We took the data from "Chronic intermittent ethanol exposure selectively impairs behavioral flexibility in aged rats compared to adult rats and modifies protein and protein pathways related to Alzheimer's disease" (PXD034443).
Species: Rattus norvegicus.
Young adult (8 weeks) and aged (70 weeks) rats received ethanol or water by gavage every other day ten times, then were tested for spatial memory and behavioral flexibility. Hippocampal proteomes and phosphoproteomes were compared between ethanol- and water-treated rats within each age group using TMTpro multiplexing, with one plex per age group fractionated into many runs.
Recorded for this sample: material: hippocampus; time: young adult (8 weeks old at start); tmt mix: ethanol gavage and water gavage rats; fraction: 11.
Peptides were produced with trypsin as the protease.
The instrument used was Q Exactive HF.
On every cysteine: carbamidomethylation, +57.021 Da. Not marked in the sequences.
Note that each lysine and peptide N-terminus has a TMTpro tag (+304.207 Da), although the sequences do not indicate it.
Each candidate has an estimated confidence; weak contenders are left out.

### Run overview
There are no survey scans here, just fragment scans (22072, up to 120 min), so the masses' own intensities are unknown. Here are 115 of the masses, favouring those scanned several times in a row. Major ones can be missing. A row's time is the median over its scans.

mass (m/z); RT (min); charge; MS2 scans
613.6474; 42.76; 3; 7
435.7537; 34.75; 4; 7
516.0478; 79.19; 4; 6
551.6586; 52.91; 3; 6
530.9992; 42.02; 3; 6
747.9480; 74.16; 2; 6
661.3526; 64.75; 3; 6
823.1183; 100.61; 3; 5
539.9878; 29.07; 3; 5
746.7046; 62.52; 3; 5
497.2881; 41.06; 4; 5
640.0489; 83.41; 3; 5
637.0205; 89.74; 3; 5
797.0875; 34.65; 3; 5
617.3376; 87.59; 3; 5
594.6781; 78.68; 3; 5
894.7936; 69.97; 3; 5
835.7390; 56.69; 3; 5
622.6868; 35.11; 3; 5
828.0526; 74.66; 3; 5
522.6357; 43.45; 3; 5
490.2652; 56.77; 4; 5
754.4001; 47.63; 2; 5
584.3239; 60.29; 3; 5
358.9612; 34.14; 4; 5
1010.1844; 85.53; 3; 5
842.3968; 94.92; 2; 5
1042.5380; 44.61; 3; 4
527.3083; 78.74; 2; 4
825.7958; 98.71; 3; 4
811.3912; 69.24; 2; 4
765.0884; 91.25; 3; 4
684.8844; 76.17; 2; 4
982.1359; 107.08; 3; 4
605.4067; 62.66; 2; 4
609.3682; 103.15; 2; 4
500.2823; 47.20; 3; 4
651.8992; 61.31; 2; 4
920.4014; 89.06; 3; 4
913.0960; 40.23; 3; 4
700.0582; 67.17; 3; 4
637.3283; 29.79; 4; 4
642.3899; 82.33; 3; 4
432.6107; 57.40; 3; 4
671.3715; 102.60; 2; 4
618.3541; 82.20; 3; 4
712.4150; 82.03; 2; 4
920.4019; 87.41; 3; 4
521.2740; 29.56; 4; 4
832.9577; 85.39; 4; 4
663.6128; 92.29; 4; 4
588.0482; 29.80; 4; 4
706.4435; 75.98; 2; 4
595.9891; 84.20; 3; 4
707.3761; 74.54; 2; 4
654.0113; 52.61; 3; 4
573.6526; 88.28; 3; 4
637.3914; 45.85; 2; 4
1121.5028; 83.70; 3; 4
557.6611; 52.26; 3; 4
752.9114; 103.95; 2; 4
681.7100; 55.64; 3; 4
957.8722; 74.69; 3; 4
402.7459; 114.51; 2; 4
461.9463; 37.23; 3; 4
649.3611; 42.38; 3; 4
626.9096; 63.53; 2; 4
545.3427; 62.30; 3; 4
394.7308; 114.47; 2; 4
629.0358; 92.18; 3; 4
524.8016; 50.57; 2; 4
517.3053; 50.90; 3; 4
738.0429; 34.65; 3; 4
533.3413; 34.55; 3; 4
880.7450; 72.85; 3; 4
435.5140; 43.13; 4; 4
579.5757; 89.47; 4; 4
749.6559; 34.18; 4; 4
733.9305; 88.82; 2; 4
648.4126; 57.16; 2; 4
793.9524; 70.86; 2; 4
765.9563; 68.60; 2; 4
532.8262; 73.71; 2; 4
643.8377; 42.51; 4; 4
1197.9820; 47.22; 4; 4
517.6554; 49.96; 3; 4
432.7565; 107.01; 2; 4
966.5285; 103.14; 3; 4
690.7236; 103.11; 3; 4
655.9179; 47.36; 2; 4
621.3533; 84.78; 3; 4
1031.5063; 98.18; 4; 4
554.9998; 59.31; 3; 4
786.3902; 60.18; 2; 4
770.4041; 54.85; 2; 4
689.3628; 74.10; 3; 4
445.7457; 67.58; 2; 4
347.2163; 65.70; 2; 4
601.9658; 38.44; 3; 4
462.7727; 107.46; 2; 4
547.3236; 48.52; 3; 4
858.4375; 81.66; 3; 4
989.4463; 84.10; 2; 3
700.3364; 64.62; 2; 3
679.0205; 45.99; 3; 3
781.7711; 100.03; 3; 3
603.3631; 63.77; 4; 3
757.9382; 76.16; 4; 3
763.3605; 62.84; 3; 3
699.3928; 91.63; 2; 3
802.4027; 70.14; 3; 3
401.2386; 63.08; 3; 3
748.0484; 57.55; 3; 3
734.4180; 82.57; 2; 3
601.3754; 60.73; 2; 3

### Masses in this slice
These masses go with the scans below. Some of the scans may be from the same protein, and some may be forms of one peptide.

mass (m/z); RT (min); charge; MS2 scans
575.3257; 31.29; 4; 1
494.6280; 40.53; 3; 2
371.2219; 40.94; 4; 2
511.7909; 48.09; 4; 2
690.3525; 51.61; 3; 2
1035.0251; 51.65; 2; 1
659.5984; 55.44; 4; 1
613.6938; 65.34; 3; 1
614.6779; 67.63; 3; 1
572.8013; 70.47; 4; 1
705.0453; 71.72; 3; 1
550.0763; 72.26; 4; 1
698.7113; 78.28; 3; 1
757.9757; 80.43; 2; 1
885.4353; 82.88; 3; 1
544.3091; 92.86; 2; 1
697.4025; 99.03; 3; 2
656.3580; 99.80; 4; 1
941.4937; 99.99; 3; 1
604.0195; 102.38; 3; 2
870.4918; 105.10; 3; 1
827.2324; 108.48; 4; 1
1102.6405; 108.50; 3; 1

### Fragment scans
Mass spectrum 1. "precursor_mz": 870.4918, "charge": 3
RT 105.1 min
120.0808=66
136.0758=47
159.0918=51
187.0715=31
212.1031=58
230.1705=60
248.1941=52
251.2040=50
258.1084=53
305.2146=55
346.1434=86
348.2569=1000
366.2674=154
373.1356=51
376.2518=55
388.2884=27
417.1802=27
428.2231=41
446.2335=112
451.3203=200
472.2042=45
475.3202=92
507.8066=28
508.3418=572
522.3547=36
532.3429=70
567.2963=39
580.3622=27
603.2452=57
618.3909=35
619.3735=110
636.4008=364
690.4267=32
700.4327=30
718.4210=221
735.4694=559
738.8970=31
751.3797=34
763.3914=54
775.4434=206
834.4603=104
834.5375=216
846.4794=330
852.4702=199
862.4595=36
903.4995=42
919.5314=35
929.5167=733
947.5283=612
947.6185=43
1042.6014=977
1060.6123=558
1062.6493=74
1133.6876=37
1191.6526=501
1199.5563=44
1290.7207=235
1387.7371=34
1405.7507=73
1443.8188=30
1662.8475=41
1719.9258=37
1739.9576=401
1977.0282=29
Peak labels: 159.0918 [imm. W]; 187.0715 [int(DA)]; 258.1084 [int(DAA)]; 305.2146 [whole tag]; 346.1434 [int(MVD)]; 348.2569 [a(1)]; 373.1356 [int(DAAD)]; 376.2518 [b(1)]; 417.1802 [int(MVDA)]; 451.3203 [y(1)]; 475.3202 [b(2)]; 508.3418 [y(2)]; 532.3429 [b(3)]; 618.3909 [y(3)-H2O]; 619.3735 [y(3)-NH3]; 636.4008 [y(3)]; 690.4267 [a(4)]; 718.4210 [b(4)]; 735.4694 [y(4)]; 775.4434 [b(5)]; 834.5375 [y(5)]; 846.4794 [b(6)]; 919.5314 [a(7)]; 929.5167 [b(7)-H2O]; 947.5283 [b(7)]; 947.6185 [y(6)]; 1042.6014 [b(8)-H2O]; 1060.6123 [b(8)]; 1062.6493 [y(7)]; 1133.6876 [y(8)]; 1191.6526 [b(9)]; 1290.7207 [b(10)]; 1387.7371 [b(11)-H2O]; 1405.7507 [b(11)]; 1662.8475 [b(14)]
Top hit: AVGWGATIMVDAADLVVQGK
Estimated confidence: confident

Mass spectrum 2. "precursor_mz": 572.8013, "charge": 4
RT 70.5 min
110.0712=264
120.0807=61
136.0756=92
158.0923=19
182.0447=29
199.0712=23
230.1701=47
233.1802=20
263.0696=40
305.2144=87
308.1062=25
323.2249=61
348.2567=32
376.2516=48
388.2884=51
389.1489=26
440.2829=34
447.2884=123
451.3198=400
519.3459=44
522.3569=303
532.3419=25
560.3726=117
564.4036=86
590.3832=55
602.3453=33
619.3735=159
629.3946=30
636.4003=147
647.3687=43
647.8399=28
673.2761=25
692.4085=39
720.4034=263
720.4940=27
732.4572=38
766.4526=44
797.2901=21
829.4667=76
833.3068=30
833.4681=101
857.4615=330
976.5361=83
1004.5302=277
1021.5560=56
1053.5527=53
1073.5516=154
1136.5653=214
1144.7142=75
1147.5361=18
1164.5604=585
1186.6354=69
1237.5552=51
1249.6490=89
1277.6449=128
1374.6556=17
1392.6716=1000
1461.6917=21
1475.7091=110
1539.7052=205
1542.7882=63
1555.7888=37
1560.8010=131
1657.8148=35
Peak labels: 110.0712 [imm. H]; 120.0807 [imm. F]; 263.0696 [int(DM[+15.9949])]; 305.2144 [whole tag]; 308.1062 [int(FC)]; 348.2567 [a(1)]; 376.2516 [b(1)]; 389.1489 [int(CID)]; 447.2884 [b(2)]; 451.3198 [y(1)]; 522.3569 [y(2)]; 560.3726 [b(3)]; 619.3735 [y(3)-NH3]; 636.4003 [y(3)]; 692.4085 [a(4)]; 720.4034 [b(4)]; 732.4572 [y(4)-NH3]; 829.4667 [a(5)]; 857.4615 [b(5)]; 976.5361 [a(6)]; 1004.5302 [b(6)]; 1136.5653 [a(7)]; 1164.5604 [b(7)]; 1249.6490 [a(8)]; 1277.6449 [b(8)]; 1374.6556 [b(9)-H2O]; 1392.6716 [b(9)]; 1475.7091 [b(10)-CH4SO]; 1539.7052 [b(10)]
Top hit: AALCHFCIDM[+15.9949]LNAK
Estimated confidence: confident

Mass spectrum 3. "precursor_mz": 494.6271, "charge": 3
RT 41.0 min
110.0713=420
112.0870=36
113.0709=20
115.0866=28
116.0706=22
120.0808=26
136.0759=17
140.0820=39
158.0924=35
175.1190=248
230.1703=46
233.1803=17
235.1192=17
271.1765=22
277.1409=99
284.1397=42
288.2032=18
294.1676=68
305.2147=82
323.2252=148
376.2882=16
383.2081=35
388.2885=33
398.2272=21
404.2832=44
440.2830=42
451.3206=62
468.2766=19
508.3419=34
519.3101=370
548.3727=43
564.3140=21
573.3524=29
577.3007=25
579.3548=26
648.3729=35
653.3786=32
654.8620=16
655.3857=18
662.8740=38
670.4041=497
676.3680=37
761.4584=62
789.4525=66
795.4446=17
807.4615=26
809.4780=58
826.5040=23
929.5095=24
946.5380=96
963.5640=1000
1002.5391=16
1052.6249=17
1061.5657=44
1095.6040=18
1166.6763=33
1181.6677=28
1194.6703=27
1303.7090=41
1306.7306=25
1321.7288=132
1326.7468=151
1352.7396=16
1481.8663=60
Peak labels: 110.0713 [imm. H]; 112.0870 [imm. R-NH3]; 158.0924 [y(1)-NH3]; 175.1190 [y(1)]; 271.1765 [y(2)-NH3]; 284.1397 [int(PW)]; 288.2032 [y(2)]; 294.1676 [int(HR)]; 305.2147 [whole tag]; 376.2882 [a(1)]; 383.2081 [int(PWV)]; 398.2272 [b(4)-NH3²⁺]; 404.2832 [b(1)]; 519.3101 [b(2)]; 573.3524 [y(4)]; 577.3007 [int(HRPW)]; 653.3786 [y(5)-NH3]; 670.4041 [y(5)]; 795.4446 [b(4)-NH3]; 809.4780 [y(6)-NH3]; 826.5040 [y(6)]; 946.5380 [y(7)-NH3]; 963.5640 [y(7)]; 1061.5657 [y(8)-NH3]; 1095.6040 [b(6)]; 1166.6763 [a(7)]; 1194.6703 [b(7)]; 1481.8663 [precursor]
Top hit: VDHRPWVLR
Estimated confidence: confident

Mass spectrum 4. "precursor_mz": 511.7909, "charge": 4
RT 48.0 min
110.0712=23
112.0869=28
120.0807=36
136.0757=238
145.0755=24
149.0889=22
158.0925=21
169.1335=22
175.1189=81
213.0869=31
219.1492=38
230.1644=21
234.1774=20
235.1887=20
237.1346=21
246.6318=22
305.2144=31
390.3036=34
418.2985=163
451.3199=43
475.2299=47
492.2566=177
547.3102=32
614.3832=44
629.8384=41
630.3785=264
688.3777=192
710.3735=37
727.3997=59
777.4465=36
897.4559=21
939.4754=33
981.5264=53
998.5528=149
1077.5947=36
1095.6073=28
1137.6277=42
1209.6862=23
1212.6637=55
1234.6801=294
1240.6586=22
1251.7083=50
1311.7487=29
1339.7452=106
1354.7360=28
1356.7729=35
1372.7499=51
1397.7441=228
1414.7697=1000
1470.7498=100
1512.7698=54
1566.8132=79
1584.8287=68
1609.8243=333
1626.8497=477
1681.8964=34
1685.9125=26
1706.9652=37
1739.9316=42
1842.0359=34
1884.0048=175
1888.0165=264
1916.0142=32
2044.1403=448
Peak labels: 112.0869 [imm. R-NH3]; 136.0757 [imm. Y]; 158.0925 [y(1)-NH3]; 175.1189 [y(1)]; 213.0869 [int(PD)]; 246.6318 [y(4)²⁺]; 305.2144 [whole tag]; 390.3036 [a(1)]; 418.2985 [b(1)]; 475.2299 [y(4)-NH3]; 492.2566 [y(4)]; 630.3785 [b(3)]; 688.3777 [y(6)]; 981.5264 [y(9)-NH3]; 998.5528 [y(9)]; 1137.6277 [y(10)-NH3]; 1234.6801 [y(11)-NH3]; 1251.7083 [y(11)]; 1339.7452 [b(9)-NH3]; 1356.7729 [b(9)]; 1397.7441 [y(12)-NH3]; 1414.7697 [y(12)]; 1512.7698 [y(13)-NH3]; 1609.8243 [y(14)-NH3]; 1626.8497 [y(14)]; 1706.9652 [b(13)]; 2044.1403 [precursor]
Top hit: LPDYPRPGRPVPGYR
Estimated confidence: confident

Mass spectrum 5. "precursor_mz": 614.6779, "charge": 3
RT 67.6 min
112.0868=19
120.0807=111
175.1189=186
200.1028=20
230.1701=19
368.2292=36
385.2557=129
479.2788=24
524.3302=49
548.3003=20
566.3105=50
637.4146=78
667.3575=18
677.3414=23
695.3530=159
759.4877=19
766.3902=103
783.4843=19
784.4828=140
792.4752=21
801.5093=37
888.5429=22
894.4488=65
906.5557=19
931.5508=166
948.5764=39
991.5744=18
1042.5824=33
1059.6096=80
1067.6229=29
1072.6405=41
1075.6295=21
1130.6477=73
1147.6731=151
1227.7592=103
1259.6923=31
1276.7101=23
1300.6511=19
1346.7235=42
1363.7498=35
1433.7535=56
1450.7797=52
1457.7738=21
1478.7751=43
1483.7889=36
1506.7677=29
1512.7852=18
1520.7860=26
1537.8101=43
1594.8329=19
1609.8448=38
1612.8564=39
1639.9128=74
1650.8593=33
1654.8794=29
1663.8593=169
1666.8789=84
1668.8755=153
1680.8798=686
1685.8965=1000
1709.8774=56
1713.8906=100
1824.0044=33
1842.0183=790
Peak labels: 112.0868 [imm. R-NH3]; 120.0807 [imm. F]; 175.1189 [y(1)]; 368.2292 [y(3)-NH3]; 385.2557 [y(3)]; 479.2788 [b(2)]; 524.3302 [y(4)-NH3]; 548.3003 [b(3)-H2O]; 566.3105 [b(3)]; 637.4146 [y(5)-NH3]; 667.3575 [a(4)]; 677.3414 [b(4)-H2O]; 695.3530 [b(4)]; 766.3902 [b(5)]; 784.4828 [y(6)-NH3]; 801.5093 [y(6)]; 894.4488 [b(6)]; 931.5508 [y(7)-NH3]; 948.5764 [y(7)]; 1059.6096 [y(8)-NH3]; 1130.6477 [y(9)-NH3]; 1147.6731 [y(9)]; 1259.6923 [y(10)-NH3]; 1276.7101 [y(10)]; 1346.7235 [y(11)-NH3]; 1363.7498 [y(11)]; 1433.7535 [y(12)-NH3]; 1450.7797 [y(12)]; 1457.7738 [b(10)]; 1537.8101 [b(11)-NH3]; 1842.0183 [precursor]
Top hit: SSSEAQFFLRPLR
Estimated confidence: confident

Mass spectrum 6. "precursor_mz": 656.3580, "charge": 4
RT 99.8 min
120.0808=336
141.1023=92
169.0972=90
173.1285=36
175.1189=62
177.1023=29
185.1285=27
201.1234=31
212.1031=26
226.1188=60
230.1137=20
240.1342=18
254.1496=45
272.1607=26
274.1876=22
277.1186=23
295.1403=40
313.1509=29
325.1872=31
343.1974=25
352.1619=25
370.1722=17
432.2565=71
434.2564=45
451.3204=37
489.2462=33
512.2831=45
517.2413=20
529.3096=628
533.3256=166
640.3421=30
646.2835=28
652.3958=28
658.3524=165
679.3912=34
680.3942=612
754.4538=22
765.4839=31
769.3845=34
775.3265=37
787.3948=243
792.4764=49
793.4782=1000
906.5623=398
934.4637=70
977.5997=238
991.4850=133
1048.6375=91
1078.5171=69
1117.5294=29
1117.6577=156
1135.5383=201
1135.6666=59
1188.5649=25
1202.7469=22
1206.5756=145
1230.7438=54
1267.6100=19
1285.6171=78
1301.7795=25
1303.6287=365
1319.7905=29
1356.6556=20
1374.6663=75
Peak labels: 120.0808 [imm. F]; 141.1023 [int(AP-CO)]; 169.0972 [int(AP)]; 173.1285 [int(SI-CO)]; 175.1189 [y(1)]; 185.1285 [int(LA)]; 201.1234 [int(SI)]; 212.1031 [int(AAS-H2O)]; 226.1188 [int(PAG)]; 230.1137 [int(AAS)]; 240.1342 [int(APA)]; 254.1496 [int(ASI-H2O)]; 272.1607 [int(ASI)]; 274.1876 [y(2)]; 277.1186 [int(FE)]; 313.1509 [int(PAGS)]; 343.1974 [int(LAAS)]; 370.1722 [int(PAGSG)]; 432.2565 [y(4)]; 434.2564 [b(1)]; 512.2831 [y(5)-NH3]; 517.2413 [int(PAGSGF)]; 529.3096 [y(5)]; 533.3256 [b(2)]; 640.3421 [y(6)-H2O]; 652.3958 [a(3)]; 658.3524 [y(6)]; 680.3942 [b(3)]; 765.4839 [a(4)]; 769.3845 [y(7)-H2O]; 787.3948 [y(7)]; 793.4782 [b(4)]; 906.5623 [b(5)]; 934.4637 [y(8)]; 977.5997 [b(6)]; 991.4850 [y(9)]; 1048.6375 [b(7)]; 1078.5171 [y(10)]; 1117.5294 [y(11)-H2O]; 1117.6577 [b(8)-H2O]; 1135.5383 [y(11)]; 1135.6666 [b(8)]; 1188.5649 [y(12)-H2O]; 1206.5756 [y(12)]; 1230.7438 [b(9)-H2O]; 1285.6171 [y(13)-H2O]; 1301.7795 [b(10)-H2O]; 1303.6287 [y(13)]; 1319.7905 [b(10)]; 1356.6556 [y(14)-H2O]; 1374.6663 [y(14)]
Top hit: EVFLLAASIAPAGSGFEEPGTVR
Estimated confidence: confident

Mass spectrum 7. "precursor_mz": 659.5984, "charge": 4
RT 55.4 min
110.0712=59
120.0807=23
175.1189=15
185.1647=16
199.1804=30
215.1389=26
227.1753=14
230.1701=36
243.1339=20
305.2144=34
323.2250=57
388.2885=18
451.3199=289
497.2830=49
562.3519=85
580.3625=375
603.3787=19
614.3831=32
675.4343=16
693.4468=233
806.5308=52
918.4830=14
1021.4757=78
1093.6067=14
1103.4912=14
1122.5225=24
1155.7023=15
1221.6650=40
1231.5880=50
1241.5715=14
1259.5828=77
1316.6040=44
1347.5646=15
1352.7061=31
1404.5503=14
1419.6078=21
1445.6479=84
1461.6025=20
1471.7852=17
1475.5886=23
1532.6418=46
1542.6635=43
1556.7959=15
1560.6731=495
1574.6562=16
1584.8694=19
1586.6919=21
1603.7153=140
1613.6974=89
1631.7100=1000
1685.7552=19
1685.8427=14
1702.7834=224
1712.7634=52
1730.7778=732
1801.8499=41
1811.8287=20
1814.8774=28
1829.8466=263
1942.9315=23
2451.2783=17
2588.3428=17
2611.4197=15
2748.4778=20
Peak labels: 110.0712 [imm. H]; 199.1804 [int(IL-CO)]; 215.1389 [int(LE-CO)]; 227.1753 [int(IL)]; 243.1339 [int(LE)]; 305.2144 [whole tag]; 451.3199 [y(1)]; 562.3519 [y(2)-H2O]; 580.3625 [y(2)]; 675.4343 [y(3)-H2O]; 693.4468 [y(3)]; 806.5308 [y(4)]; 1021.4757 [b(7)]; 1122.5225 [b(8)]; 1231.5880 [a(9)]; 1241.5715 [b(9)-H2O]; 1259.5828 [b(9)]; 1316.6040 [b(10)]; 1445.6479 [b(11)]; 1542.6635 [b(12)-H2O]; 1560.6731 [b(12)]; 1603.7153 [a(13)]; 1613.6974 [b(13)-H2O]; 1631.7100 [b(13)]; 1702.7834 [a(14)]; 1712.7634 [b(14)-H2O]; 1730.7778 [b(14)]; 1801.8499 [a(15)]; 1811.8287 [b(15)-H2O]; 1829.8466 [b(15)]; 1942.9315 [b(16)]
Top hit: VNEDSGDTHGEDAVVILEK
Estimated confidence: confident

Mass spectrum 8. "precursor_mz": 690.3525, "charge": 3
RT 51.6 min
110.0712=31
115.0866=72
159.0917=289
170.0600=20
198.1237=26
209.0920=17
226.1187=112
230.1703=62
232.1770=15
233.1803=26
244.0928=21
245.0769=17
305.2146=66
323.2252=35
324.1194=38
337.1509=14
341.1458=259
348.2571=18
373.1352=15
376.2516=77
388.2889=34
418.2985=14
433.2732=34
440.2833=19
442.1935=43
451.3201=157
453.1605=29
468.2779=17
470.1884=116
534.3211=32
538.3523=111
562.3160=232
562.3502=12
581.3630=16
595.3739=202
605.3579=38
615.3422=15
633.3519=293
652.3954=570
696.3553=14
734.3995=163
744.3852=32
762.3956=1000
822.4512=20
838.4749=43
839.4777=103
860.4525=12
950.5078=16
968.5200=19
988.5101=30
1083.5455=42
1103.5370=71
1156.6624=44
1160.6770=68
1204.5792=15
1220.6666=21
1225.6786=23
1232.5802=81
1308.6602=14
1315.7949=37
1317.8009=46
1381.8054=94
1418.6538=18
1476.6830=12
Peak labels: 159.0917 [imm. W]; 198.1237 [int(PQ-CO)]; 226.1187 [int(PQ)]; 244.0928 [int(QD)]; 245.0769 [int(DE)]; 305.2146 [whole tag]; 341.1458 [int(PQD)]; 348.2571 [a(1)]; 373.1352 [int(QDE)]; 376.2516 [b(1)]; 433.2732 [b(2)]; 451.3201 [y(1)]; 470.1884 [int(EPQD)]; 534.3211 [a(3)]; 538.3523 [y(2)]; 562.3160 [b(3)]; 595.3739 [y(3)]; 605.3579 [a(4)]; 615.3422 [b(4)-H2O]; 633.3519 [b(4)]; 652.3954 [y(4)]; 734.3995 [a(5)]; 744.3852 [b(5)-H2O]; 762.3956 [b(5)]; 838.4749 [y(5)]
Top hit: AGEAEPQDEWGGSK
Estimated confidence: confident

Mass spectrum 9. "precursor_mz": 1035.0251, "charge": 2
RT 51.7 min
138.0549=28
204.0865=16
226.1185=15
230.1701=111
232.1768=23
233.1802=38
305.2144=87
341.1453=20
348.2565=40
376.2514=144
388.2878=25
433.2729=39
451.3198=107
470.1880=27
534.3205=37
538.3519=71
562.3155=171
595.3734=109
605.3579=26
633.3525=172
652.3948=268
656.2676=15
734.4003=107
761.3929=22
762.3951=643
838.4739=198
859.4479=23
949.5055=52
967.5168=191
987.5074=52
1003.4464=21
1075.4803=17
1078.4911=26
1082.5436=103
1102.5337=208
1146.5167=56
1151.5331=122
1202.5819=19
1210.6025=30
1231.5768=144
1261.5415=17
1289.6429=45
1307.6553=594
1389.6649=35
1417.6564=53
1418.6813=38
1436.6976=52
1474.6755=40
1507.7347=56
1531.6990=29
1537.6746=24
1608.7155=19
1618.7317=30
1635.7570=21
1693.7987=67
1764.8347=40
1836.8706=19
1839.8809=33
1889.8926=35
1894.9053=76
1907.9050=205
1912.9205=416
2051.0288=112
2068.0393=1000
Same neutral mass as scan 8, at another charge and at about the same time. The peaks in common include scan 8's b(3), b(4), b(5), y(1), y(2), y(3), y(4) and y(5).
Peak labels: 226.1185 [int(PQ)]; 305.2144 [whole tag]; 341.1453 [int(PQD)]; 348.2565 [a(1)]; 376.2514 [b(1)]; 433.2729 [b(2)]; 451.3198 [y(1)]; 470.1880 [int(EPQD)]; 534.3205 [a(3)]; 538.3519 [y(2)]; 562.3155 [b(3)]; 595.3734 [y(3)]; 605.3579 [a(4)]; 633.3525 [b(4)]; 652.3948 [y(4)]; 656.2676 [int(PQDEW)]; 734.4003 [a(5)]; 762.3951 [b(5)]; 838.4739 [y(5)]; 859.4479 [b(6)]; 949.5055 [y(6)-H2O]; 967.5168 [y(6)]; 987.5074 [b(7)]; 1082.5436 [y(7)]; 1102.5337 [b(8)]; 1210.6025 [y(8)]; 1231.5768 [b(9)]; 1289.6429 [y(9)-H2O]; 1307.6553 [y(9)]; 1389.6649 [a(10)]; 1417.6564 [b(10)]; 1418.6813 [y(10)-H2O]; 1436.6976 [y(10)]; 1474.6755 [b(11)]; 1507.7347 [y(11)]; 1531.6990 [b(12)]; 1618.7317 [b(13)]; 1693.7987 [y(13)]
Top hit: AGEAEPQDEWGGSK
Estimated confidence: confident

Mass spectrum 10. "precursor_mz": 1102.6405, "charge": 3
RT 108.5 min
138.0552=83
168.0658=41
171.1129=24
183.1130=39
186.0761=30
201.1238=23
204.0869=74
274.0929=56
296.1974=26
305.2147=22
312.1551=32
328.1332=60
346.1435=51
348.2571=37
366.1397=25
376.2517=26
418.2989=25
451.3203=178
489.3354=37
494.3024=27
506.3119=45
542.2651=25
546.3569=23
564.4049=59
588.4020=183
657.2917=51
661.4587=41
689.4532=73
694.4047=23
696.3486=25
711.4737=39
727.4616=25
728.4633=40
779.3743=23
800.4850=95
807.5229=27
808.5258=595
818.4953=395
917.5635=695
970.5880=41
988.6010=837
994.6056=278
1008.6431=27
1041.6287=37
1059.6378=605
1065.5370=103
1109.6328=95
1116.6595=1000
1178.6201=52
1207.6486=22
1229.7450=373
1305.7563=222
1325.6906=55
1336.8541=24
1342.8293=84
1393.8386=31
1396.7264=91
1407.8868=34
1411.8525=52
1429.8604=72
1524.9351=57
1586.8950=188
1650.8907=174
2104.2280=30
Peak labels: 171.1129 [int(VA)]; 183.1130 [int(VT-H2O)]; 201.1238 [int(VT)]; 305.2147 [whole tag]; 312.1551 [int(PVD)]; 328.1332 [int(PTM[+15.9949]-H2O)]; 346.1435 [int(PTM[+15.9949])]; 348.2571 [a(1)]; 376.2517 [b(1)]; 451.3203 [y(1)]; 489.3354 [b(2)]; 542.2651 [int(PTM[+15.9949]PV)]; 564.4049 [y(2)]; 588.4020 [b(3)]; 657.2917 [int(PTM[+15.9949]PVD)]; 661.4587 [a(4)]; 689.4532 [b(4)]; 711.4737 [y(3)]; 800.4850 [b(5)-H2O]; 808.5258 [y(4)]; 818.4953 [b(5)]; 917.5635 [b(6)]; 970.5880 [b(7)-H2O]; 988.6010 [b(7)]; 994.6056 [y(5)]; 1041.6287 [b(8)-H2O]; 1059.6378 [b(8)]; 1109.6328 [y(6)]; 1116.6595 [b(9)]; 1229.7450 [b(10)]; 1305.7563 [y(8)]; 1342.8293 [b(11)]; 1411.8525 [b(12)-H2O]; 1429.8604 [b(12)]; 1524.9351 [b(13)-H2O]; 1586.8950 [y(11)-CH4SO]; 1650.8907 [y(11)]
Top hit: ALVTEVAAGLLSLLPTM[+15.9949]PVDWPFLK
Estimated confidence: confident

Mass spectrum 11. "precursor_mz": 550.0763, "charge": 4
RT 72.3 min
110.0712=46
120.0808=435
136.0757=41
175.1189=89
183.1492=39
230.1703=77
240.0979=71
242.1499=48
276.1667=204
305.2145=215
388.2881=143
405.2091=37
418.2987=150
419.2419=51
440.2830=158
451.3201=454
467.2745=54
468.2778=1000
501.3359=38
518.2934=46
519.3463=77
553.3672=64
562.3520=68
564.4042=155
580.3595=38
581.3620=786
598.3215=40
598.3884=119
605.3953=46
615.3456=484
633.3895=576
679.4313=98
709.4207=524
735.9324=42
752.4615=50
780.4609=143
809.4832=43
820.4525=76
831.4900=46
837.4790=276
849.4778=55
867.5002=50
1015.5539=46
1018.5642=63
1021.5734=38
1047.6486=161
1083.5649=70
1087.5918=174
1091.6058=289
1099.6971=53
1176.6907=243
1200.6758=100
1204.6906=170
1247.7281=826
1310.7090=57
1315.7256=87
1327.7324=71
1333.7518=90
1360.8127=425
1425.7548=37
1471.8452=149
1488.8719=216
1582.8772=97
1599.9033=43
Peak labels: 136.0757 [imm. Y]; 175.1189 [y(1)]; 242.1499 [int(LQ)]; 276.1667 [y(2)]; 305.2145 [whole tag]; 405.2091 [y(3)]; 440.2830 [a(1)]; 468.2778 [b(1)]; 518.2934 [y(4)]; 553.3672 [a(2)]; 562.3520 [int(EK)]; 581.3620 [b(2)]; 598.3215 [y(5)-NH3]; 615.3456 [y(5)]; 633.3895 [int(AEK)]; 709.4207 [b(3)]; 735.9324 [y(10)-H2O²⁺]; 809.4832 [a(4)]; 820.4525 [b(4)-NH3]; 831.4900 [b(9)-H2O²⁺]; 837.4790 [b(4)]; 1047.6486 [y(6)]; 1176.6907 [y(7)]; 1247.7281 [y(8)]; 1360.8127 [y(9)]; 1471.8452 [y(10)-NH3]; 1488.8719 [y(10)]; 1599.9033 [y(11)-NH3]
Top hit: YLQQLAEKPLETR
Estimated confidence: confident

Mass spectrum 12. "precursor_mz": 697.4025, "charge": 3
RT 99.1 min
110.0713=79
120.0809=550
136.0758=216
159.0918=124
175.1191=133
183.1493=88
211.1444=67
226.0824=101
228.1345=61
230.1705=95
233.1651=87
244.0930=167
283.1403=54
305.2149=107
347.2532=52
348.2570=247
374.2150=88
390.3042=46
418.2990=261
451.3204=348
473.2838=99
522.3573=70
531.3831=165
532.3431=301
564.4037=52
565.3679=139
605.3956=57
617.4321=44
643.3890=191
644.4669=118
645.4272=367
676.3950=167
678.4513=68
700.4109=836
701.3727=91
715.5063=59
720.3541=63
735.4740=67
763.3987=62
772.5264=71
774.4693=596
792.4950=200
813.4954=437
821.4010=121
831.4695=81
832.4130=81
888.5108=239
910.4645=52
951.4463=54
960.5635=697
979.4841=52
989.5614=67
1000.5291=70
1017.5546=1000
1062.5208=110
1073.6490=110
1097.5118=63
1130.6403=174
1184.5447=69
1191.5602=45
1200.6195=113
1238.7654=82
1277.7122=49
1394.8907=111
Peak labels: 120.0809 [imm. F]; 175.1191 [y(1)]; 226.0824 [int(EN-H2O)]; 228.1345 [int(NL)]; 244.0930 [int(EN)]; 305.2149 [whole tag]; 374.2150 [y(4)]; 390.3042 [a(1)]; 418.2990 [b(1)]; 473.2838 [y(5)]; 532.3431 [b(2)]; 617.4321 [a(3)]; 643.3890 [y(7)]; 645.4272 [b(3)]; 700.4109 [y(8)]; 774.4693 [b(4)]; 813.4954 [y(9)]; 888.5108 [b(5)]; 960.5635 [y(10)]; 989.5614 [a(6)]; 1000.5291 [b(6)-NH3]; 1017.5546 [b(6)]; 1073.6490 [y(11)]; 1130.6403 [b(7)]; 1277.7122 [b(8)]
Top hit: LNLENEIFIGGLVGAAR
Estimated confidence: confident

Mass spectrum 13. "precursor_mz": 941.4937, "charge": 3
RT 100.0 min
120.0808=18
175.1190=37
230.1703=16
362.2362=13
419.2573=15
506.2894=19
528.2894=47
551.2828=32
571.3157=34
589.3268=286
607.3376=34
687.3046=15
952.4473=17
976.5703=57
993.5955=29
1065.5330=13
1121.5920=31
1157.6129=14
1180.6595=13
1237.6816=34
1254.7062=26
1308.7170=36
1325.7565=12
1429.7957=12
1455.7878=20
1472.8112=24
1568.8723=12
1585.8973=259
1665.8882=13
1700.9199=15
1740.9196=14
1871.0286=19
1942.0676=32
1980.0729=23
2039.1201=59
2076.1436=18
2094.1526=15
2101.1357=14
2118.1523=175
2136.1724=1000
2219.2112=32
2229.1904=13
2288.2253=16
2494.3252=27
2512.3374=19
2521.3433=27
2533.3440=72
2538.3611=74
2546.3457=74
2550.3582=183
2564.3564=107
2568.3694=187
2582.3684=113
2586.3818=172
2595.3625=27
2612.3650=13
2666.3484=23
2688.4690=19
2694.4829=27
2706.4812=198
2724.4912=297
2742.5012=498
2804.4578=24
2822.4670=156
Peak labels: 120.0808 [imm. F]; 175.1190 [y(1)]; 362.2362 [b(1)]; 419.2573 [b(2)]; 506.2894 [b(3)]; 528.2894 [y(5)]; 551.2828 [int(PPALGD)]; 589.3268 [b(4)-H3PO4]; 687.3046 [b(4)]; 952.4473 [b(7)]; 976.5703 [y(9)-NH3]; 993.5955 [y(9)]; 1065.5330 [b(8)]; 1180.6595 [y(11)-NH3]; 1237.6816 [y(12)-NH3]; 1254.7062 [y(12)]; 1308.7170 [y(13)-NH3]; 1325.7565 [y(13)]; 1455.7878 [y(14)-NH3]; 1472.8112 [y(14)]; 1568.8723 [y(15)-NH3]; 1585.8973 [y(15)]; 1700.9199 [y(16)]; 1740.9196 [y(17)-NH3]; 1871.0286 [y(18)]; 1942.0676 [y(19)]; 2039.1201 [y(20)]; 2118.1523 [y(21)-H2O]; 2136.1724 [y(21)]; 2219.2112 [y(22)-H3PO4]; 2822.4670 [precursor]
Top hit: GGST[+79.9663]PPALGDLFAGGFPVLRPAGQR
Estimated confidence: confident

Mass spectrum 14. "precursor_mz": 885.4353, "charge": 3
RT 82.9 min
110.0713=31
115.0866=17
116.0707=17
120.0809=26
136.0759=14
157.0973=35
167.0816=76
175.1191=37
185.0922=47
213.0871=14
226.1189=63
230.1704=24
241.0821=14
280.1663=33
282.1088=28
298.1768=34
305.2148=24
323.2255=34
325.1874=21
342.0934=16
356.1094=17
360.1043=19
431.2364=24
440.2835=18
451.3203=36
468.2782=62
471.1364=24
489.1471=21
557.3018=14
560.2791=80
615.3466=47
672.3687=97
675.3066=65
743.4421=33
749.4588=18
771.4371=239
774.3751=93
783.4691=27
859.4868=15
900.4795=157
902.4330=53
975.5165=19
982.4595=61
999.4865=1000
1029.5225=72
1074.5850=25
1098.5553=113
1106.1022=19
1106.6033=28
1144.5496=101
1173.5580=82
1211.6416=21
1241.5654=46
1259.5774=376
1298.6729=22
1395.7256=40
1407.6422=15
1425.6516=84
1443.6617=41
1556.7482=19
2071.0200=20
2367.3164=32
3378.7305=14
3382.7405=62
Peak labels: 120.0809 [imm. F]; 136.0759 [imm. Y]; 157.0973 [int(GV)]; 167.0816 [int(PS-H2O)]; 175.1191 [y(1)]; 185.0922 [int(PS)]; 213.0871 [int(DP)]; 226.1189 [int(PQ)]; 280.1663 [int(PSL-H2O)]; 298.1768 [int(PSL)]; 305.2148 [whole tag]; 325.1874 [int(VPQ)]; 342.0934 [int(EDD-H2O)]; 360.1043 [int(EDD)]; 431.2364 [y(3)]; 440.2835 [a(1)]; 468.2782 [b(1)]; 489.1471 [int(EEDD)]; 560.2791 [y(4)]; 615.3466 [b(2)]; 672.3687 [b(3)]; 675.3066 [y(5)]; 743.4421 [a(4)]; 771.4371 [b(4)]; 774.3751 [y(6)]; 900.4795 [b(5)]; 902.4330 [y(7)]; 982.4595 [y(8)-NH3]; 999.4865 [y(8)]; 1029.5225 [b(6)]; 1098.5553 [y(9)]; 1144.5496 [b(7)]; 1211.6416 [y(10)]; 1241.5654 [b(8)-H2O]; 1259.5774 [b(8)]; 1298.6729 [y(11)]; 1395.7256 [y(12)]; 1425.6516 [b(10)-H2O]; 1443.6617 [b(10)]; 1556.7482 [b(11)]
Top hit: YFGVEEDDPSLVPQVDEQQR
Estimated confidence: confident

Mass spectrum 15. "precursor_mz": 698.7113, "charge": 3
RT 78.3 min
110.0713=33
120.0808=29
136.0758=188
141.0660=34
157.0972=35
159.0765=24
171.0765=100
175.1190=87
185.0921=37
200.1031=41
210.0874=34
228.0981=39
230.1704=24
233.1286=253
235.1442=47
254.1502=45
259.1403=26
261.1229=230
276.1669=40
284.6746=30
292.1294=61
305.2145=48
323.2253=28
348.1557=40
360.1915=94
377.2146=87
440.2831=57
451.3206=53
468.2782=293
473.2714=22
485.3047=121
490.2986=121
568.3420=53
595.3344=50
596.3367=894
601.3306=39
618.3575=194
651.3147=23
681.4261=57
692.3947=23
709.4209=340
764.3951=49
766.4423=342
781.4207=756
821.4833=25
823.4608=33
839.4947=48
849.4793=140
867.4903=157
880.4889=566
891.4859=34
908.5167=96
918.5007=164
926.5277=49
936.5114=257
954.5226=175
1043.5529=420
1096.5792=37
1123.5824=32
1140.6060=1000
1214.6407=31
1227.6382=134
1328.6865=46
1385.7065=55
Peak labels: 136.0758 [imm. Y]; 141.0660 [int(GT-H2O)]; 157.0972 [int(SP-CO)]; 159.0765 [int(GT)]; 175.1190 [y(1)]; 185.0921 [int(SP)]; 233.1286 [int(PY-CO)]; 259.1403 [y(2)-NH3]; 261.1229 [int(PY)]; 276.1669 [y(2)]; 292.1294 [int(YQ)]; 305.2145 [whole tag]; 348.1557 [int(SPY)]; 360.1915 [y(3)-NH3]; 377.2146 [y(3)]; 440.2831 [a(1)]; 468.2782 [b(1)]; 473.2714 [y(4)-NH3]; 490.2986 [y(4)]; 568.3420 [a(2)]; 596.3367 [b(2)]; 601.3306 [y(5)-NH3]; 618.3575 [y(5)]; 651.3147 [int(PYVYQ)]; 681.4261 [a(3)]; 692.3947 [b(3)-NH3]; 709.4209 [b(3)]; 764.3951 [y(6)-NH3]; 766.4423 [b(4)]; 781.4207 [y(6)]; 839.4947 [a(5)]; 849.4793 [b(5)-H2O]; 867.4903 [b(5)]; 880.4889 [y(7)]; 926.5277 [a(6)]; 936.5114 [b(6)-H2O]; 954.5226 [b(6)]; 1043.5529 [y(8)]; 1123.5824 [y(9)-NH3]; 1140.6060 [y(9)]; 1214.6407 [b(8)]; 1227.6382 [y(10)]; 1328.6865 [y(11)]; 1385.7065 [y(12)]
Top hit: YQLGTSPYVYQLTTR
Estimated confidence: confident

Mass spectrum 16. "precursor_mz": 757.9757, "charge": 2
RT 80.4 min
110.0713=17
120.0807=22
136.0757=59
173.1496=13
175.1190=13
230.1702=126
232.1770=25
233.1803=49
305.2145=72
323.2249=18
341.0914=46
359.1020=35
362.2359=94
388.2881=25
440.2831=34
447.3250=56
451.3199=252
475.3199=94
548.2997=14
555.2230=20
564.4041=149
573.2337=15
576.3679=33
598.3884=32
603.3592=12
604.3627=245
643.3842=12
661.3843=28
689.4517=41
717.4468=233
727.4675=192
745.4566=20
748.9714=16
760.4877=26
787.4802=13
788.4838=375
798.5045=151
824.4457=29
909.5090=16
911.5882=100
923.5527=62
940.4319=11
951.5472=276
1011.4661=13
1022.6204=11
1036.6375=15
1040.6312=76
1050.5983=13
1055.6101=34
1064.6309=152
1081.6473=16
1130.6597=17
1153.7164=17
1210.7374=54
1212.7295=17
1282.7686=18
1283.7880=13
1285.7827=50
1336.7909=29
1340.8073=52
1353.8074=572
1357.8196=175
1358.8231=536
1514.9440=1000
Peak labels: 136.0757 [imm. Y]; 305.2145 [whole tag]; 362.2359 [b(1)]; 447.3250 [a(2)]; 451.3199 [y(1)]; 475.3199 [b(2)]; 564.4041 [y(2)]; 576.3679 [a(3)]; 604.3627 [b(3)]; 689.4517 [a(4)]; 717.4468 [b(4)]; 727.4675 [y(3)]; 748.9714 [precursor-H2O²⁺]; 760.4877 [a(5)]; 788.4838 [b(5)]; 798.5045 [y(4)]; 911.5882 [y(5)]; 923.5527 [a(6)]; 951.5472 [b(6)]; 1022.6204 [y(6)-H2O]; 1036.6375 [a(7)]; 1040.6312 [y(6)]; 1064.6309 [b(7)]; 1153.7164 [y(7)]; 1514.9440 [precursor]
Top hit: GIELAYLK
Estimated confidence: confident

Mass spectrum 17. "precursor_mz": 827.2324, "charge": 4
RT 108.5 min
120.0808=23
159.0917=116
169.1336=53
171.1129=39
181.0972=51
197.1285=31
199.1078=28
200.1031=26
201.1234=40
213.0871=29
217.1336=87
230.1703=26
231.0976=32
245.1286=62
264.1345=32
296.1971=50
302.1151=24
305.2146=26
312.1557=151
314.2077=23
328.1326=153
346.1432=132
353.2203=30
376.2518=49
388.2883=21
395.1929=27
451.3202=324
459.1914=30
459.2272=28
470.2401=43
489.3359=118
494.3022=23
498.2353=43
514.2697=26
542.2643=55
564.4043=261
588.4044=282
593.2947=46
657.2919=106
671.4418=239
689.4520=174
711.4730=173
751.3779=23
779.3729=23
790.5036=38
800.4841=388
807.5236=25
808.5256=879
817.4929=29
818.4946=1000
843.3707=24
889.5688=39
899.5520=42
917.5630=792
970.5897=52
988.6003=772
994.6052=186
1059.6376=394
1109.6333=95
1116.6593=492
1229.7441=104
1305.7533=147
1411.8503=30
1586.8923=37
Same neutral mass as scan 10, at another charge and at about the same time. Recurring here: that scan's b(10), y(1), y(2), y(3), y(4), y(5), y(6) and y(8).
Peak labels: 120.0808 [imm. F]; 159.0917 [imm. W]; 169.1336 [int(PV-CO)]; 171.1129 [int(VA)]; 181.0972 [int(PT-H2O)]; 197.1285 [int(PV)]; 199.1078 [int(PT)]; 200.1031 [int(AAG)]; 201.1234 [int(VT)]; 213.0871 [int(TE-H2O)]; 217.1336 [int(PF-CO)]; 231.0976 [int(TE)]; 245.1286 [int(PF)]; 296.1971 [int(LVT-H2O)]; 302.1151 [int(DW)]; 305.2146 [whole tag]; 312.1557 [int(PVD)]; 314.2077 [int(LVT)]; 328.1326 [int(PTM[+15.9949]-H2O)]; 346.1432 [int(PTM[+15.9949])]; 376.2518 [b(1)]; 451.3202 [y(1)]; 459.1914 [int(M[+15.9949]PVD)]; 459.2272 [int(LPTM[+15.9949])]; 489.3359 [b(2)]; 498.2353 [int(PVDW)]; 542.2643 [int(PTM[+15.9949]PV)]; 564.4043 [y(2)]; 588.4044 [b(3)]; 657.2919 [int(PTM[+15.9949]PVD)]; 671.4418 [b(4)-H2O]; 689.4520 [b(4)]; 711.4730 [y(3)]; 790.5036 [a(5)]; 800.4841 [b(5)-H2O]; 808.5256 [y(4)]; 818.4946 [b(5)]; 889.5688 [a(6)]; 899.5520 [b(6)-H2O]; 917.5630 [b(6)]; 970.5897 [b(7)-H2O]; 988.6003 [b(7)]; 994.6052 [y(5)]; 1059.6376 [b(8)]; 1109.6333 [y(6)]; 1116.6593 [b(9)]; 1229.7441 [b(10)]; 1305.7533 [y(8)]; 1411.8503 [b(12)-H2O]; 1586.8923 [y(11)-CH4SO]
Top hit: ALVTEVAAGLLSLLPTM[+15.9949]PVDWPFLK
Estimated confidence: confident

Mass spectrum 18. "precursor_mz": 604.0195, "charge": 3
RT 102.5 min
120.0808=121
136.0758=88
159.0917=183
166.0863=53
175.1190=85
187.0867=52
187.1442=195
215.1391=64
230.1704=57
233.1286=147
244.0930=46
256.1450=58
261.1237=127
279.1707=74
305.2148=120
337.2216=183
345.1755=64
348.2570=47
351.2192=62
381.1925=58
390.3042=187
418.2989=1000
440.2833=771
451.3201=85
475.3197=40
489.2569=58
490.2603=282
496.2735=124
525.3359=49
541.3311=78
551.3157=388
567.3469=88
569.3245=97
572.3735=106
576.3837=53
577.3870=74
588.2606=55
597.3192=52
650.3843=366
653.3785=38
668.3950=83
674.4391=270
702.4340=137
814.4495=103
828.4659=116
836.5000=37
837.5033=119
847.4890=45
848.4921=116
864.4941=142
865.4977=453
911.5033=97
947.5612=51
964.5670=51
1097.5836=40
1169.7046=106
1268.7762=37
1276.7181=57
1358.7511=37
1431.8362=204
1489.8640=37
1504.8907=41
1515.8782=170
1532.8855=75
Peak labels: -
Top hit: none found

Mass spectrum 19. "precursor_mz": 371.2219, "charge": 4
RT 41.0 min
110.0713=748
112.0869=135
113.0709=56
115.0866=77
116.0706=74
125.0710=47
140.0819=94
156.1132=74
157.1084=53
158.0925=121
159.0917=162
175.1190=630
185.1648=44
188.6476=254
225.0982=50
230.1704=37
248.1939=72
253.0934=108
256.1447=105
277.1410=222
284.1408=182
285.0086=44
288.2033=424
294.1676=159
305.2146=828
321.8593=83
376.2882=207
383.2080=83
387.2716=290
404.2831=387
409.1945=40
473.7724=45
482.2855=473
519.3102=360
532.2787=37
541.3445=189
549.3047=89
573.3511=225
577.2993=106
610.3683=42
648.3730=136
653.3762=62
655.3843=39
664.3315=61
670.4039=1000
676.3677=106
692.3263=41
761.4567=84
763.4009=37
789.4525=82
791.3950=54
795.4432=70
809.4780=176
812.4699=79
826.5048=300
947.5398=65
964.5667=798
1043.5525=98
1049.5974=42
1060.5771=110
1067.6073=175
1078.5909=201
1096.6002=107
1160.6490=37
The same neutral mass as scan 3, in a different charge state and at about the same time. Shared peaks include scan 3's b(1), b(2), y(1), y(2), y(4), y(5) and y(6).
Peak labels: 110.0713 [imm. H]; 112.0869 [imm. R-NH3]; 157.1084 [y(1)-H2O]; 158.0925 [y(1)-NH3]; 159.0917 [imm. W]; 175.1190 [y(1)]; 225.0982 [int(DH-CO)]; 253.0934 [int(DH)]; 256.1447 [int(PW-CO)]; 284.1408 [int(PW)]; 288.2033 [y(2)]; 294.1676 [int(HR)]; 305.2146 [whole tag]; 321.8593 [y(7)³⁺]; 376.2882 [a(1)]; 383.2080 [int(PWV)]; 387.2716 [y(3)]; 404.2831 [b(1)]; 409.1945 [int(DHR)]; 473.7724 [y(7)-NH3²⁺]; 482.2855 [y(7)²⁺]; 519.3102 [b(2)]; 573.3511 [y(4)]; 577.2993 [int(HRPW)]; 653.3762 [y(5)-NH3]; 670.4039 [y(5)]; 795.4432 [b(4)-NH3]; 809.4780 [y(6)-NH3]; 812.4699 [b(4)]; 826.5048 [y(6)]; 1060.5771 [y(8)-H2O]; 1078.5909 [y(8)]
Top hit: VDHRPWVLR
Estimated confidence: confident

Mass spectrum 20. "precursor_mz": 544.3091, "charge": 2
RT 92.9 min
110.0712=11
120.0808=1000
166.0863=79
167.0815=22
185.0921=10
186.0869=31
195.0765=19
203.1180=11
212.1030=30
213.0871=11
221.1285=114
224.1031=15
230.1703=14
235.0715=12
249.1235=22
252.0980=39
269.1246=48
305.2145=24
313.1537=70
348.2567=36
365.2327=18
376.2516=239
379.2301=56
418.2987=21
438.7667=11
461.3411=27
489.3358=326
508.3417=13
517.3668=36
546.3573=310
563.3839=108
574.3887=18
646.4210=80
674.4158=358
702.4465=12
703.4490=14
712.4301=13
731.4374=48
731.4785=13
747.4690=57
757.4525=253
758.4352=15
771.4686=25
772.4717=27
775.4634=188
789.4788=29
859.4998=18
Peak labels: 120.0808 [imm. F]; 166.0863 [y(1)]; 186.0869 [int(GQ)]; 221.1285 [int(TF-CO)]; 249.1235 [int(TF)]; 305.2145 [whole tag]; 313.1537 [y(2)]; 348.2567 [a(1)]; 376.2516 [b(1)]; 461.3411 [a(2)]; 489.3358 [b(2)]; 546.3573 [b(3)]; 646.4210 [a(4)]; 674.4158 [b(4)]; 747.4690 [a(5)]; 757.4525 [b(5)-H2O]; 758.4352 [b(5)-NH3]; 775.4634 [b(5)]
Top hit: ALGQTFF
Estimated confidence: confident

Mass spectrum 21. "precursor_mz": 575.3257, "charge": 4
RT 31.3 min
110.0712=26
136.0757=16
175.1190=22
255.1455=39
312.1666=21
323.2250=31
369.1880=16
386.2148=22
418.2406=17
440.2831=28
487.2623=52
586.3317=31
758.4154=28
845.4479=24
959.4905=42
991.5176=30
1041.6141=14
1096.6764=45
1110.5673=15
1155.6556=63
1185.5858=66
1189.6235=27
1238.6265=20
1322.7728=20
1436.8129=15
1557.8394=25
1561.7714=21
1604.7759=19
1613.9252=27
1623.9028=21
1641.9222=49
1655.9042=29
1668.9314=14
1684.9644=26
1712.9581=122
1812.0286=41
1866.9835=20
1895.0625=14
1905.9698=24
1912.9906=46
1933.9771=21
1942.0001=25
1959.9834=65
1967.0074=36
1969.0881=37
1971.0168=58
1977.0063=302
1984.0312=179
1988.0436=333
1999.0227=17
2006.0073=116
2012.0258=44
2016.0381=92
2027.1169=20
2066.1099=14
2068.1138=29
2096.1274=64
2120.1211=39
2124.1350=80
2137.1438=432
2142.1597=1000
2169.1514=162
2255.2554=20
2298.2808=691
Peak labels: 136.0757 [imm. Y]; 175.1190 [y(1)]; 255.1455 [y(2)-NH3]; 312.1666 [y(3)-NH3]; 369.1880 [y(4)-NH3]; 386.2148 [y(4)]; 487.2623 [y(5)]; 586.3317 [y(6)]; 758.4154 [y(8)]; 845.4479 [y(9)]; 959.4905 [y(10)]; 1096.6764 [b(4)-NH3]; 1185.5858 [y(12)]; 1322.7728 [b(6)-NH3]; 1436.8129 [b(7)-NH3]; 1561.7714 [y(15)]; 1613.9252 [a(9)]; 1623.9028 [b(9)-H2O]; 1641.9222 [b(9)]; 1684.9644 [a(10)]; 1712.9581 [b(10)]; 1812.0286 [b(11)]; 1895.0625 [b(12)-H2O]; 2027.1169 [b(14)]; 2298.2808 [precursor]
Top hit: KGYRPENSTAVTGGPR
Estimated confidence: confident

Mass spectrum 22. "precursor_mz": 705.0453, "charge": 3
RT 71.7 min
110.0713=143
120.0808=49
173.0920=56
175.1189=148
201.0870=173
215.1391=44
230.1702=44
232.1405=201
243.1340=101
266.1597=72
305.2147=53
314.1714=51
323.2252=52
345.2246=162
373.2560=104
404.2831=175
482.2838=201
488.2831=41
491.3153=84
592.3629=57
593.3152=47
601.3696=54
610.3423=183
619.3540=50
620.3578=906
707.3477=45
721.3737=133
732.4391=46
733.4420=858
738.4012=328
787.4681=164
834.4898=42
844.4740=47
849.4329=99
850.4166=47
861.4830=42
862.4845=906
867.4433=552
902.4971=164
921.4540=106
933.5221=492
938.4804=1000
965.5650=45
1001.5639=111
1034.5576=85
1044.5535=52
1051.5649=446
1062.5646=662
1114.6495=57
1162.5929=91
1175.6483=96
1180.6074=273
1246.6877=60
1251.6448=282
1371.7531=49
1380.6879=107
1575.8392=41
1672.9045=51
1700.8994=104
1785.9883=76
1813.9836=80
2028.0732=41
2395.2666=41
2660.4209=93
Peak labels: 110.0713 [imm. H]; 173.0920 [int(EA-CO)]; 175.1189 [y(1)]; 201.0870 [int(EA)]; 215.1391 [int(EL-CO)]; 232.1405 [y(2)]; 243.1340 [int(EL)]; 305.2147 [whole tag]; 314.1714 [int(LEA)]; 345.2246 [y(3)]; 404.2831 [b(1)]; 482.2838 [y(4)]; 491.3153 [b(2)]; 592.3629 [a(3)]; 593.3152 [y(5)-NH3]; 610.3423 [y(5)]; 620.3578 [b(3)]; 721.3737 [y(6)-NH3]; 733.4420 [b(4)]; 738.4012 [y(6)]; 834.4898 [a(5)]; 844.4740 [b(5)-H2O]; 849.4329 [y(7)-H2O]; 850.4166 [y(7)-NH3]; 862.4845 [b(5)]; 867.4433 [y(7)]; 921.4540 [y(8)-NH3]; 933.5221 [b(6)]; 938.4804 [y(8)]; 1044.5535 [b(7)-H2O]; 1051.5649 [y(9)]; 1062.5646 [b(7)]; 1162.5929 [y(10)-H2O]; 1175.6483 [b(8)]; 1180.6074 [y(10)]; 1246.6877 [b(9)]; 1251.6448 [y(11)]; 1380.6879 [y(12)]
Top hit: VSELEAELAEQQHLGR
Estimated confidence: confident

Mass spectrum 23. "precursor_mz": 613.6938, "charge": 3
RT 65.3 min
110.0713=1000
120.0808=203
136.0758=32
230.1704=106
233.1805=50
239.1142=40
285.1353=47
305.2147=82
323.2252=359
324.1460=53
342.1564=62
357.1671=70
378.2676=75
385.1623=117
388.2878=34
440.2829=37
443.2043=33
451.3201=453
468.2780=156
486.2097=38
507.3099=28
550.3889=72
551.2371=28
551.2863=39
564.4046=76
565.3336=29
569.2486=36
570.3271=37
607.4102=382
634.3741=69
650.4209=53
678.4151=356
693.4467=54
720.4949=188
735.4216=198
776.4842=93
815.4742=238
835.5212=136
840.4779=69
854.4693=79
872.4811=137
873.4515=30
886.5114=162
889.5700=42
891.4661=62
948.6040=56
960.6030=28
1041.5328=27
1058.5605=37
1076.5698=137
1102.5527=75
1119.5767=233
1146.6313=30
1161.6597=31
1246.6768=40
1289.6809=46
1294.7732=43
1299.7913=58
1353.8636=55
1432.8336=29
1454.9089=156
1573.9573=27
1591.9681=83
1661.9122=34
Peak labels: 110.0713 [imm. H]; 136.0758 [imm. Y]; 305.2147 [whole tag]; 440.2829 [a(1)]; 451.3201 [y(1)]; 468.2780 [b(1)]; 564.4046 [y(2)]; 565.3336 [b(2)]; 650.4209 [a(3)]; 678.4151 [b(3)]; 693.4467 [y(3)]; 776.4842 [y(4)-CH4SO]; 815.4742 [b(4)]; 840.4779 [y(4)]; 886.5114 [b(5)]; 889.5700 [y(5)-CH4SO]; 960.6030 [y(6)-CH4SO]; 1146.6313 [b(7)]; 1161.6597 [y(7)]
Top hit: YPLHAIM[+15.9949]EIK
Estimated confidence: confident

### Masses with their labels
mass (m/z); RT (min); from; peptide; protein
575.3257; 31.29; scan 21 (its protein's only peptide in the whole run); KGYRPENSTAVTGGPR; Ascc2 (rests on one peptide)
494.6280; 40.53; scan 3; VDHRPWVLR; Cntnap1
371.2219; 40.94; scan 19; VDHRPWVLR; Cntnap1
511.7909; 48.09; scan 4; LPDYPRPGRPVPGYR; Cntnap1
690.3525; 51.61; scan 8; AGEAEPQDEWGGSK; Ppp1r9a
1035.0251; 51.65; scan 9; AGEAEPQDEWGGSK; Ppp1r9a
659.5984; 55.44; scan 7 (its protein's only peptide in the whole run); VNEDSGDTHGEDAVVILEK; Dcps (rests on one peptide)
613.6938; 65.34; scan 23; YPLHAIM[+15.9949]EIK; Wfs1
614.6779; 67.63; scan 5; SSSEAQFFLRPLR; Cntnap1
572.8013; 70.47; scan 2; AALCHFCIDM[+15.9949]LNAK; Napa
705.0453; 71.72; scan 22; VSELEAELAEQQHLGR; Hip1
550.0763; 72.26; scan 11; YLQQLAEKPLETR; Ampd2
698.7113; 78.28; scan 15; YQLGTSPYVYQLTTR; Cntnap1
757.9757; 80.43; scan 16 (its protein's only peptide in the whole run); GIELAYLK; Dguok (rests on one peptide)
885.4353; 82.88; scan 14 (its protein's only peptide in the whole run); YFGVEEDDPSLVPQVDEQQR; Kpna5 (rests on one peptide)
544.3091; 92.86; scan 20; ALGQTFF; Wfs1
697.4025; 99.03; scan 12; LNLENEIFIGGLVGAAR; Cntnap1
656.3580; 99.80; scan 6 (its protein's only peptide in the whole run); EVFLLAASIAPAGSGFEEPGTVR; Arl10 (rests on one peptide)
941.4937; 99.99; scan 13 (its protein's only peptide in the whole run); GGST[+79.9663]PPALGDLFAGGFPVLRPAGQR; Wipf3 (rests on one peptide)
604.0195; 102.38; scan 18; unassigned; -
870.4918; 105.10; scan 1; AVGWGATIMVDAADLVVQGK; Hip1
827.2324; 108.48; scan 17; ALVTEVAAGLLSLLPTM[+15.9949]PVDWPFLK; Wfs1
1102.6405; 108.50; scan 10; ALVTEVAAGLLSLLPTM[+15.9949]PVDWPFLK; Wfs1

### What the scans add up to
- Scans 1 and 22: 2 peptides of Huntingtin interacting protein 1 (Hip1, A0ABK0LGQ7). These scans cover residues 420-435 and 890-909 of its 1049 residues.
- Scans 3, 4, 5, 12, 15 and 19: 5 peptides of Contactin-associated protein 1 (Cntnap1, P97846). These scans cover residues 296-312, 766-778, 892-900, 1060-1074 and 1123-1137 of its 1381 residues.
- Scans 10, 17, 20 and 23: 3 peptides of Wolframin ER transmembrane glycoprotein (Wfs1, E9PT53). These scans cover residues 346-355 and 513-544 of its 943 residues.